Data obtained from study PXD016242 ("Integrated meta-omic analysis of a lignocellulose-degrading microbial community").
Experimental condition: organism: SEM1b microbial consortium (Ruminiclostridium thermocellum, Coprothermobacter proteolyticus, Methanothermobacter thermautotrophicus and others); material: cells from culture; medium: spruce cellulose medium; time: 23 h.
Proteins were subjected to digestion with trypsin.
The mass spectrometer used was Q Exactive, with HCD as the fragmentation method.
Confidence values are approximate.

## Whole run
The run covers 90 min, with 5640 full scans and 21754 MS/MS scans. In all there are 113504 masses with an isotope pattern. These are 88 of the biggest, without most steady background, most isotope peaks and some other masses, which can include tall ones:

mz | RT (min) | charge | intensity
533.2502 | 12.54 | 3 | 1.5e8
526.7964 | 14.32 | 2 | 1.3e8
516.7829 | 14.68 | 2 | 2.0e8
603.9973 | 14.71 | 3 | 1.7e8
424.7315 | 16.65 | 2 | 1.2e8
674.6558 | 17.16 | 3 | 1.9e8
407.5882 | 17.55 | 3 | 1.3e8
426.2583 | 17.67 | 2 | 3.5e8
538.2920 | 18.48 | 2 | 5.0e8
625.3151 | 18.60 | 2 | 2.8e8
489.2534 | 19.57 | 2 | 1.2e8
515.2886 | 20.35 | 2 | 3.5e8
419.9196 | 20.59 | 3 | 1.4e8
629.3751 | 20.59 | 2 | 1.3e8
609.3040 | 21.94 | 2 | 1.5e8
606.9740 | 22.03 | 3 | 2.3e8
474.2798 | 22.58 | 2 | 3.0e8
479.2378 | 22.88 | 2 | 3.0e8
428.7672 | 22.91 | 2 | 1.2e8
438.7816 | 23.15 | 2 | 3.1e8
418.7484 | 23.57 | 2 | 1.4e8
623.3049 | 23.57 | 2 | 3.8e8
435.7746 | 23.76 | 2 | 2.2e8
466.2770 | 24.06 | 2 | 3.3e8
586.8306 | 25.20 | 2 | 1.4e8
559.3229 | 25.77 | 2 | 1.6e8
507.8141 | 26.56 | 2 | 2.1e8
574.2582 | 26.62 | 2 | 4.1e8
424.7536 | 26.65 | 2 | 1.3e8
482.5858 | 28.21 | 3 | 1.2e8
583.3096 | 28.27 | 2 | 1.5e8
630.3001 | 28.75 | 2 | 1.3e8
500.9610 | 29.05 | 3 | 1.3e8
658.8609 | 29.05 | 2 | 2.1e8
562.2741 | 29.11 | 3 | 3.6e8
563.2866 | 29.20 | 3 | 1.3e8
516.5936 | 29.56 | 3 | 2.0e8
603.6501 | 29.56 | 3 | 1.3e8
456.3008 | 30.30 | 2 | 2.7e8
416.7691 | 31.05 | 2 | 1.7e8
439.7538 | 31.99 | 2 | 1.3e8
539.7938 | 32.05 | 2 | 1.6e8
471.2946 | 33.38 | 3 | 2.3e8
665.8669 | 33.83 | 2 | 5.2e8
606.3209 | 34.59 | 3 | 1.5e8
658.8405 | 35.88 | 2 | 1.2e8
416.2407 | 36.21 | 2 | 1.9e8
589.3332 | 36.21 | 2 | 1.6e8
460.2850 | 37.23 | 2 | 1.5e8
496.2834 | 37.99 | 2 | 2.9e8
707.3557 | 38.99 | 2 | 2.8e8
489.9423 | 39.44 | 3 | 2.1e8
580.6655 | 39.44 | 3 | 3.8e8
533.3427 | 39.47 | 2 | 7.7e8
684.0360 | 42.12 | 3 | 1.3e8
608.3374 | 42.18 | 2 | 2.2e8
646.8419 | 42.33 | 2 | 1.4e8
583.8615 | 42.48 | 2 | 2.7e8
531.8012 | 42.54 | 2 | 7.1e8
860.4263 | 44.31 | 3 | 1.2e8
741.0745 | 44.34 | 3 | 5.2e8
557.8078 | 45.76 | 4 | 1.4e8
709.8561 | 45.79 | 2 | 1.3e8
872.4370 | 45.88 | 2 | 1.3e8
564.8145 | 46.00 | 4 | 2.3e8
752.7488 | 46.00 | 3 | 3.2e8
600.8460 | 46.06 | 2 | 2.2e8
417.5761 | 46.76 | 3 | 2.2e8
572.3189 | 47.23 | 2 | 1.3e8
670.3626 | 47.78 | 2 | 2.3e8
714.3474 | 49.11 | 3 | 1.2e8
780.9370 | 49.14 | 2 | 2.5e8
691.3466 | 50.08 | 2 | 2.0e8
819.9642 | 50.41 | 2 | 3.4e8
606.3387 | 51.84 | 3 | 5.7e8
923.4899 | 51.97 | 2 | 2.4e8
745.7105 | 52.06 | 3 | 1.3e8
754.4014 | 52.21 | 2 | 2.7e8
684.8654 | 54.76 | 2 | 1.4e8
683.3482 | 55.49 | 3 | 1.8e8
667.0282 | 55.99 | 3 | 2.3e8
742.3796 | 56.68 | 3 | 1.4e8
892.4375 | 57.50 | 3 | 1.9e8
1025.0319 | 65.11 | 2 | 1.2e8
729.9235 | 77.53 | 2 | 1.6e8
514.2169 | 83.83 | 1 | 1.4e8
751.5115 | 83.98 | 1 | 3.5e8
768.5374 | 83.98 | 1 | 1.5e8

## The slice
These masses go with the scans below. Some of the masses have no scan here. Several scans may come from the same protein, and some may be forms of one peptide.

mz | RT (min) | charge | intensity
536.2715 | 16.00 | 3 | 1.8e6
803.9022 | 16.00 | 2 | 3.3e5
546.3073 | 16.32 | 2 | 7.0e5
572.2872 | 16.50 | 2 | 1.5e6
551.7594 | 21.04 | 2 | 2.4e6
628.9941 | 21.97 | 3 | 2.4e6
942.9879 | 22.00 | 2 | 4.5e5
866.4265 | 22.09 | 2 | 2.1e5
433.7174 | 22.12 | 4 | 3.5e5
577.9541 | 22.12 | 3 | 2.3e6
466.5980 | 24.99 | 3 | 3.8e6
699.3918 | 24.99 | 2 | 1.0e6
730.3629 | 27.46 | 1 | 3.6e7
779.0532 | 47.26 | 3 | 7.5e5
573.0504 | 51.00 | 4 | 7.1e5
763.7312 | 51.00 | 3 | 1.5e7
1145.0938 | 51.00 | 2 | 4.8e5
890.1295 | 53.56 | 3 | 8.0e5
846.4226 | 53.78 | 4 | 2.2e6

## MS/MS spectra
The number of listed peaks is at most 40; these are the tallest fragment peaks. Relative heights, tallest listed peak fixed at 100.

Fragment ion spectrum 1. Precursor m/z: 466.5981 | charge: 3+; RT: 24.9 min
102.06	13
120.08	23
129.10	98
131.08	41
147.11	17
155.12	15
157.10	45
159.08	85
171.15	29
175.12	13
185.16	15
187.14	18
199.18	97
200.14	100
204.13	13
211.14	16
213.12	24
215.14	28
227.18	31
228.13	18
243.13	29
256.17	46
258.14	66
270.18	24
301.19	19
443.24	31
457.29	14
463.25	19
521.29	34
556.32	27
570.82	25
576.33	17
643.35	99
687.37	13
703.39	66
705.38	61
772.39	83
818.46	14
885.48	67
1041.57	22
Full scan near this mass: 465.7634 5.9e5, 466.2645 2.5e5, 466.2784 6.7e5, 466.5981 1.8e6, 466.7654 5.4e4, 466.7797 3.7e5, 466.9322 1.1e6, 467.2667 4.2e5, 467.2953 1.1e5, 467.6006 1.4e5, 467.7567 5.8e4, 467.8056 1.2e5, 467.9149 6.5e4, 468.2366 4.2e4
Interpretation: TGVVGVLEGERPGK, 0.99
Protein: Amidohydrolase (Cthe_2073, A3DH51, Acetivibrio thermocellus)
Interpreted peaks: 147.11 -> y1+ | 204.13 -> y2+ | 301.19 -> y3+ | 457.29 -> y4+ | 643.35 -> y6+ | 772.39 -> y7+ | 885.48 -> y8+ | 443.24 -> y8++ | 1041.57 -> y10+ | 521.29 -> y10++ | 570.82 -> y11++ | 159.08 -> b2+ | 258.14 -> b3+ | 129.10 -> y1-H2O+ | 131.08 -> a2+ | 157.10 -> internal-GV | 215.14 -> internal-LE-CO | 243.13 -> internal-LE | 256.17 -> internal-GVV | 270.18 -> internal-GVL | 102.06 -> immonium E
Probably mixed in: LLEIASTGK, charge 2, m/z 466.28; its peaks: 227.18 -> b2+ | 463.25 -> y5+ | 576.33 -> y6+ | 705.38 -> y7+ | 818.46 -> y8+

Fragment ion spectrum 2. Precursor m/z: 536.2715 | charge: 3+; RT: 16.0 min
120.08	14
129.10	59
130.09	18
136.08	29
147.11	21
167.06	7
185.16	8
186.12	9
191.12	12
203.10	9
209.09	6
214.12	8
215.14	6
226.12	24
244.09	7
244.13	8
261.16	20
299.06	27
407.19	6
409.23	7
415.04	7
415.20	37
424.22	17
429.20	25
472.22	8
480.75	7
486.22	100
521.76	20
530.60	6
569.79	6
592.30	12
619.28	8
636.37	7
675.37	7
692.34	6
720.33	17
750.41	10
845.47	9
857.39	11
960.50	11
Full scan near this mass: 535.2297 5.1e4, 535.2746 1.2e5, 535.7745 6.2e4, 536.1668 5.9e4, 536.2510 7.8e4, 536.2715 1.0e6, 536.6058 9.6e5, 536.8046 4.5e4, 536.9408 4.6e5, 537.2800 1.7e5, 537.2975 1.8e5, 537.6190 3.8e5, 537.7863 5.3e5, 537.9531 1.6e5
Interpretation: AFDRETHNVIYNK, 0.99
Protein: Amidohydrolase (Cthe_2073, A3DH51, Acetivibrio thermocellus)
Interpreted peaks: 147.11 -> y1+ | 261.16 -> y2+ | 424.22 -> y3+ | 636.37 -> y5+ | 750.41 -> y6+ | 619.28 -> b5+ | 720.33 -> b6+ | 857.39 -> b7+ | 429.20 -> b7++ | 486.22 -> b8++ | 592.30 -> b10++ | 129.10 -> y1-H2O+ | 130.09 -> y1-NH3+ | 244.13 -> y2-NH3+ | 407.19 -> y3-NH3+ | 191.12 -> a2+ | 692.34 -> a6+ | 530.60 -> precursor-NH3+++ | 186.12 -> internal-NV-CO | 214.12 -> internal-NV | 120.08 -> immonium F | 136.08 -> immonium Y

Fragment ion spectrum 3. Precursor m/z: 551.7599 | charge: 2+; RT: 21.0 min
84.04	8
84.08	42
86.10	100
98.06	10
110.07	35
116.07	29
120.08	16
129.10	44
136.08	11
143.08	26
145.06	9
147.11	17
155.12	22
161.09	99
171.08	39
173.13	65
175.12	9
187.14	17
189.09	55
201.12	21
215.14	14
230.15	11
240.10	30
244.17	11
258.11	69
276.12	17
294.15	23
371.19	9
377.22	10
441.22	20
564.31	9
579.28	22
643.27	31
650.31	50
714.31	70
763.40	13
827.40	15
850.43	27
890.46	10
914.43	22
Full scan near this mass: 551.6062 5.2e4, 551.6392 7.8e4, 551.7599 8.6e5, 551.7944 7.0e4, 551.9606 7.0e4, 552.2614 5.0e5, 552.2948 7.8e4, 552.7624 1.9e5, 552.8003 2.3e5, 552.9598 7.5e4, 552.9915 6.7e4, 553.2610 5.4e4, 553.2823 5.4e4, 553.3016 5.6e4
Interpretation: TSSIASDFM[Oxidation]K, 0.99
Protein: Amidohydrolase (Cthe_2073, A3DH51, Acetivibrio thermocellus)
Interpreted peaks: 147.11 -> y1+ | 294.15 -> y2+ | 441.22 -> y3+ | 643.27 -> y5+ | 714.31 -> y6+ | 827.40 -> y7+ | 914.43 -> y8+ | 189.09 -> b2+ | 276.12 -> b3+ | 129.10 -> y1-H2O+ | 230.15 -> y2-CH4SO+ | 377.22 -> y3-CH4SO+ | 579.28 -> y5-CH4SO+ | 650.31 -> y6-CH4SO+ | 763.40 -> y7-CH4SO+ | 850.43 -> y8-CH4SO+ | 171.08 -> b2-H2O+ | 258.11 -> b3-H2O+ | 371.19 -> b4-H2O+ | 161.09 -> a2+ | 173.13 -> internal-SI-CO | 201.12 -> internal-SI | 84.08 -> immonium K-NH3 | 86.10 -> immonium L/I | 120.08 -> immonium F

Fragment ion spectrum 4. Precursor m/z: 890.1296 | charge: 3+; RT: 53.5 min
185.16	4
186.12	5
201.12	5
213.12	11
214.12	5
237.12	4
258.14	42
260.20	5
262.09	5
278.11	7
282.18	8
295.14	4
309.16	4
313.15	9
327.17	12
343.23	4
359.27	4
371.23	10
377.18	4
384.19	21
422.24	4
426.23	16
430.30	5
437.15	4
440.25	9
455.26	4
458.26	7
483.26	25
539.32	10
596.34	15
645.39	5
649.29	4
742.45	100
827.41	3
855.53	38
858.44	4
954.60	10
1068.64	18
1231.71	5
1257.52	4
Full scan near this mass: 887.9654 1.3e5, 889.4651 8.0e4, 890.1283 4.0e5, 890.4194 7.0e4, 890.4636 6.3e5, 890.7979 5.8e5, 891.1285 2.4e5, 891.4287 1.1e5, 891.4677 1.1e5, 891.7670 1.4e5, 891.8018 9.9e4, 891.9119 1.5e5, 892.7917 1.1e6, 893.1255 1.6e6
Interpretation: SAVLSVTC[Carbamidomethyl]FEAGNTYNVIPSQAVIK, 0.99
Protein: Amidohydrolase (Cthe_2073, A3DH51, Acetivibrio thermocellus)
Interpreted peaks: 260.20 -> y2+ | 359.27 -> y3+ | 430.30 -> y4+ | 645.39 -> y6+ | 742.45 -> y7+ | 855.53 -> y8+ | 954.60 -> y9+ | 1068.64 -> y10+ | 1231.71 -> y11+ | 258.14 -> b3+ | 371.23 -> b4+ | 458.26 -> b5+ | 440.25 -> b5-H2O+ | 539.32 -> b6-H2O+ | 343.23 -> a4+ | 186.12 -> internal-NV-CO | 201.12 -> internal-LS | 214.12 -> internal-NV | 262.09 -> internal-TC[Carbamidomethyl] | 278.11 -> internal-YN | 295.14 -> internal-PSQ-H2O | 313.15 -> internal-PSQ | 377.18 -> internal-YNV | 384.19 -> internal-PSQA | 426.23 -> internal-IPSQ | 437.15 -> internal-C[Carbamidomethyl]FE | 483.26 -> internal-PSQAV | 596.34 -> internal-PSQAVI

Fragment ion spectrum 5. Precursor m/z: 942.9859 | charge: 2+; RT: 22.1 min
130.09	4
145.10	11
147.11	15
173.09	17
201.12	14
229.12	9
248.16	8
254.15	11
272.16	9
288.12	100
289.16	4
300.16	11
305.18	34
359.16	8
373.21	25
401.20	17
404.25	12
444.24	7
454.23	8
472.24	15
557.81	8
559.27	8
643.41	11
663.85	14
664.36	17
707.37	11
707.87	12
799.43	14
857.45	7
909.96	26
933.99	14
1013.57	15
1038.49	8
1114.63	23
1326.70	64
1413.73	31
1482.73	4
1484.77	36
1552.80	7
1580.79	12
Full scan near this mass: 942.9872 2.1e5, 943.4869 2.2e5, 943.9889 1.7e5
Interpretation: TADIASPDTPRENIVGTK, 0.99
Protein: 3-isopropylmalate dehydrogenase (leuB, A3DHI2, Acetivibrio thermocellus)
Interpreted peaks: 147.11 -> y1+ | 248.16 -> y2+ | 305.18 -> y3+ | 404.25 -> y4+ | 1013.57 -> y9+ | 1114.63 -> y10+ | 557.81 -> y10++ | 1326.70 -> y12+ | 663.85 -> y12++ | 1413.73 -> y13+ | 707.37 -> y13++ | 1484.77 -> y14+ | 799.43 -> y15++ | 173.09 -> b2+ | 288.12 -> b3+ | 401.20 -> b4+ | 472.24 -> b5+ | 559.27 -> b6+ | 1580.79 -> b15+ | 130.09 -> y1-NH3+ | 454.23 -> b5-H2O+ | 145.10 -> a2+ | 373.21 -> a4+ | 444.24 -> a5+ | 1552.80 -> a15+ | 933.99 -> precursor-H2O++ | 201.12 -> internal-DI-CO | 229.12 -> internal-DI | 254.15 -> internal-IAS-H2O | 272.16 -> internal-IAS | 300.16 -> internal-ADI | 664.36 -> y12++ isotope | 707.87 -> y13++ isotope

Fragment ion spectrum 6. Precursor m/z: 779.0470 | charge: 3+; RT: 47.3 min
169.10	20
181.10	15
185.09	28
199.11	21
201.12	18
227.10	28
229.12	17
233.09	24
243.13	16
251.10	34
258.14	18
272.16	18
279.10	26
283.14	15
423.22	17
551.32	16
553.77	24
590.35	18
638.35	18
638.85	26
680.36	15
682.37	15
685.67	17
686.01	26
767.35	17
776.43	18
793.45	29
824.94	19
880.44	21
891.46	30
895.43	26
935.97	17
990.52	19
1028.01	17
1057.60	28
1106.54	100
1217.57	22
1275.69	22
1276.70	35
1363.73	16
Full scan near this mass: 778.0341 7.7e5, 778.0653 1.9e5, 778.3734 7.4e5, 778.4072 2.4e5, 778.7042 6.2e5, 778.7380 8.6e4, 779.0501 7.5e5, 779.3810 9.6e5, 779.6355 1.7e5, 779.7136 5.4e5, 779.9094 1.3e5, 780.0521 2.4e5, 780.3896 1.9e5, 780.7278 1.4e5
Interpretation: no reliable match
Some peaks fit a peptide that may have been co-isolated: YDPSSESGFSPANSILEKFEK, charge 3, m/z 778.04; its peaks: 279.10 -> b2+ | 423.22 -> y3+ | 551.32 -> y4+ | 680.36 -> y5+ | 793.45 -> y6+ | 1275.69 -> y11+

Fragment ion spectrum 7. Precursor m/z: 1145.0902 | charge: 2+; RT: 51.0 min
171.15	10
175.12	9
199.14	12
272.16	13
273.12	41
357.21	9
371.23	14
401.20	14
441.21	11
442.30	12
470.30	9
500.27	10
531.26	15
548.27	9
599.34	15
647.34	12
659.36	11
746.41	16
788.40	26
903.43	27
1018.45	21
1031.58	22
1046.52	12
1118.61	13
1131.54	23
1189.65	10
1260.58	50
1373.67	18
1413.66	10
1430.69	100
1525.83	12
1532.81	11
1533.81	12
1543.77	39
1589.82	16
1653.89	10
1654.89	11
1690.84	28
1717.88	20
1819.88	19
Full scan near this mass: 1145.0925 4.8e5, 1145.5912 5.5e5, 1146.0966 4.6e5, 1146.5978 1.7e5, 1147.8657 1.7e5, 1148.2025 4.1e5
Interpretation: SGQISVGAGPVM[Oxidation]ASPAEFDIVIK, 0.90
Protein: Amidohydrolase (Cthe_2073, A3DH51, Acetivibrio thermocellus)
Interpreted peaks: 1031.58 -> y9+ | 1118.61 -> y10+ | 1189.65 -> y11+ | 1532.81 -> y14+ | 1589.82 -> y15+ | 1717.88 -> y17+ | 273.12 -> b3+ | 1525.83 -> y15-CH4SO+ | 1653.89 -> y17-CH4SO+ | 1533.81 -> y14+ isotope | 1654.89 -> y17-CH4SO+ isotope

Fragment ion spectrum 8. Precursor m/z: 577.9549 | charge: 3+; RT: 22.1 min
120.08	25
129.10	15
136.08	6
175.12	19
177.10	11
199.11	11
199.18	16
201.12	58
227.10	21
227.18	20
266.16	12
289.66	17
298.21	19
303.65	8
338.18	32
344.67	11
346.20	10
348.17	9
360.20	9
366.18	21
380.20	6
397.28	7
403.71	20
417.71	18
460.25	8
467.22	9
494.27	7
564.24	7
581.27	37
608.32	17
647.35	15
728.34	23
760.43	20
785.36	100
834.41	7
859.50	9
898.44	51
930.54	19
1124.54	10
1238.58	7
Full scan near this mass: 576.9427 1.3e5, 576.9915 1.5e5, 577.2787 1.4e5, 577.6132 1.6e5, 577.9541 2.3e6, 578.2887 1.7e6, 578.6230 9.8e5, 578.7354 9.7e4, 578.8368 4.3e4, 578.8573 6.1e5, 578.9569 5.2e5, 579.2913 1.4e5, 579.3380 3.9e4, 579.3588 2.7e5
Interpretation: DIHKNPELGFNEYR, 0.99
Protein: Amidohydrolase (Cthe_2073, A3DH51, Acetivibrio thermocellus)
Interpreted peaks: 175.12 -> y1+ | 338.18 -> y2+ | 467.22 -> y3+ | 581.27 -> y4+ | 728.34 -> y5+ | 785.36 -> y6+ | 898.44 -> y7+ | 1124.54 -> y9+ | 1238.58 -> y10+ | 366.18 -> b3+ | 494.27 -> b4+ | 608.32 -> b5+ | 834.41 -> b7+ | 417.71 -> b7++ | 564.24 -> y4-NH3+ | 348.17 -> b3-H2O+ | 344.67 -> b6-NH3++ | 201.12 -> a2+ | 199.11 -> internal-PE-CO | 227.10 -> internal-PE | 266.16 -> internal-HK | 380.20 -> internal-HKN | 120.08 -> immonium F | 136.08 -> immonium Y

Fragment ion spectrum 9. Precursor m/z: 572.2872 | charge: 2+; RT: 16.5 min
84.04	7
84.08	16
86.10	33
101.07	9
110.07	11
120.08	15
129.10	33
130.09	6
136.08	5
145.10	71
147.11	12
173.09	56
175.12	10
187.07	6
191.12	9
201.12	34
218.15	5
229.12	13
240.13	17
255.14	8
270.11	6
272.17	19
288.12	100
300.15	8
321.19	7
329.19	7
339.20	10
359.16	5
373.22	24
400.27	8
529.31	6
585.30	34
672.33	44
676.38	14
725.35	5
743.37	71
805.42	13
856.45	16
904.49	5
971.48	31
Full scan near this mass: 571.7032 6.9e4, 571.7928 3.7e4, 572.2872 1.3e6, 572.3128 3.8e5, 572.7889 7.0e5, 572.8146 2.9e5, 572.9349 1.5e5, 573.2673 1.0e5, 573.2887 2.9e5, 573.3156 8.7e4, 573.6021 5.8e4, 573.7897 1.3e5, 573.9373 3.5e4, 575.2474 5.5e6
Compared with scan 5, the neutral mass is about 741.40 Da lighter. Shared peaks include scan 5's b2+ and b3+. Shifted by that mass: that scan's y9+ to 272.17 (y2+ here), y10+ to 373.22 (y3+ here), y12+ to 585.30 (y5+ here), y13+ to 672.33 (y6+ here), y14+ to 743.37 (y7+ here).
Interpretation: TADIASPDTPR, 0.99
Protein: 3-isopropylmalate dehydrogenase (leuB, A3DHI2, Acetivibrio thermocellus)
Interpreted peaks: 175.12 -> y1+ | 272.17 -> y2+ | 373.22 -> y3+ | 585.30 -> y5+ | 672.33 -> y6+ | 743.37 -> y7+ | 856.45 -> y8+ | 971.48 -> y9+ | 173.09 -> b2+ | 288.12 -> b3+ | 255.14 -> y2-NH3+ | 725.35 -> y7-H2O+ | 270.11 -> b3-H2O+ | 145.10 -> a2+ | 187.07 -> internal-AD | 201.12 -> internal-DI-CO | 229.12 -> internal-DI | 300.15 -> internal-ADI | 86.10 -> immonium L/I

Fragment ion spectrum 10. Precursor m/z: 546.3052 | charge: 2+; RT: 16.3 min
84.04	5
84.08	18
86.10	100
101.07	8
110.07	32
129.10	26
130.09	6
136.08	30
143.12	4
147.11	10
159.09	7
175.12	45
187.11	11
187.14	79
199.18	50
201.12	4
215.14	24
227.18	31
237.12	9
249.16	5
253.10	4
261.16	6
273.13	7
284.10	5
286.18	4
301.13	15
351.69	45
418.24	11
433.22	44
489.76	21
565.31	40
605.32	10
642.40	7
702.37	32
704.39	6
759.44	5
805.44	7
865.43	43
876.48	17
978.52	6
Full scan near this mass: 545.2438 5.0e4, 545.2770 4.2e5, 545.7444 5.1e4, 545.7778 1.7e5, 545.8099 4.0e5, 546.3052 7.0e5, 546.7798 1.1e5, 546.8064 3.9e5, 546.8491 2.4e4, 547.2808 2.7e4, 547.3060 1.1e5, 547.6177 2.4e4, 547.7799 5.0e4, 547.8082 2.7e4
Interpretation: ILYHFKDR, 0.99
Protein: Amidohydrolase (Cthe_2073, A3DH51, Acetivibrio thermocellus)
Interpreted peaks: 175.12 -> y1+ | 418.24 -> y3+ | 565.31 -> y4+ | 702.37 -> y5+ | 351.69 -> y5++ | 865.43 -> y6+ | 433.22 -> y6++ | 978.52 -> y7+ | 489.76 -> y7++ | 227.18 -> b2+ | 199.18 -> a2+ | 273.13 -> internal-YH-CO | 301.13 -> internal-YH | 84.08 -> immonium K-NH3 | 86.10 -> immonium L/I | 110.07 -> immonium H | 136.08 -> immonium Y

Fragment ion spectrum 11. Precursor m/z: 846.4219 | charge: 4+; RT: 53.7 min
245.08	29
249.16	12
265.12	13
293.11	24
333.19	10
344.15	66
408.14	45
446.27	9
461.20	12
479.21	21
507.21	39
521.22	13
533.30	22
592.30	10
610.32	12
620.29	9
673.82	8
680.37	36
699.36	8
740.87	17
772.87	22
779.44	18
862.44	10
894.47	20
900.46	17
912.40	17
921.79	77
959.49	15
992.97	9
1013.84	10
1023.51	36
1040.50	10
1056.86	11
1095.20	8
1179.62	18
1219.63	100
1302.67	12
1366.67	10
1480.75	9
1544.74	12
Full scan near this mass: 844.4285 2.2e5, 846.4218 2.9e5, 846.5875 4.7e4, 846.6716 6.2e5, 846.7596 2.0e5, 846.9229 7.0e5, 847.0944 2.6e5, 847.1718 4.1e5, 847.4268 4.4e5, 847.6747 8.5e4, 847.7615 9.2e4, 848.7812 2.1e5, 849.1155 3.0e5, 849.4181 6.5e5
Interpretation: unknown

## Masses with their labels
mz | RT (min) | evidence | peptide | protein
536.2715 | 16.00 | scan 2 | AFDRETHNVIYNK | Amidohydrolase (A3DH51)
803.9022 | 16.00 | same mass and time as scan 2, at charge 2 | AFDRETHNVIYNK | Amidohydrolase (A3DH51)
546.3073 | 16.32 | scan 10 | ILYHFKDR | Amidohydrolase (A3DH51)
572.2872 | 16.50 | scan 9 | TADIASPDTPR | leuB
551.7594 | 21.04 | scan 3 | TSSIASDFM[Oxidation]K | Amidohydrolase (A3DH51)
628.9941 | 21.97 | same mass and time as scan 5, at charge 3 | TADIASPDTPRENIVGTK | leuB
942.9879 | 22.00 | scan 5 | TADIASPDTPRENIVGTK | leuB
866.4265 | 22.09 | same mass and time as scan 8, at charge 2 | DIHKNPELGFNEYR | Amidohydrolase (A3DH51)
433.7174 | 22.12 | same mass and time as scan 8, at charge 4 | DIHKNPELGFNEYR | Amidohydrolase (A3DH51)
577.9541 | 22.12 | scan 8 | DIHKNPELGFNEYR | Amidohydrolase (A3DH51)
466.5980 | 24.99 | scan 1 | TGVVGVLEGERPGK | Amidohydrolase (A3DH51)
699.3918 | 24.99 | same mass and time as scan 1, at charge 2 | TGVVGVLEGERPGK | Amidohydrolase (A3DH51)
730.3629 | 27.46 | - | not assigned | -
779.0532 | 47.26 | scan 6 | not assigned | -
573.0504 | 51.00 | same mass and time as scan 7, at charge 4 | SGQISVGAGPVM[Oxidation]ASPAEFDIVIK | Amidohydrolase (A3DH51)
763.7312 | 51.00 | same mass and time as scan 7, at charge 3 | SGQISVGAGPVM[Oxidation]ASPAEFDIVIK | Amidohydrolase (A3DH51)
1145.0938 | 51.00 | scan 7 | SGQISVGAGPVM[Oxidation]ASPAEFDIVIK | Amidohydrolase (A3DH51)
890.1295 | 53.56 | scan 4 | SAVLSVTC[Carbamidomethyl]FEAGNTYNVIPSQAVIK | Amidohydrolase (A3DH51)
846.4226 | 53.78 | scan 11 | not assigned | -

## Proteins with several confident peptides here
- Scans 1, 2, 3, 4, 7, 8 and 10: 7 peptides of Amidohydrolase (Cthe_2073, A3DH51, Acetivibrio thermocellus). These scans cover residues 23-46, 59-72, 119-126, 173-195, 234-258 and 263-275 of its 393 residues.
- Scans 5 and 9: 2 peptides of 3-isopropylmalate dehydrogenase (leuB, A3DHI2, Acetivibrio thermocellus). These scans cover residues 334-351 of its 362 residues.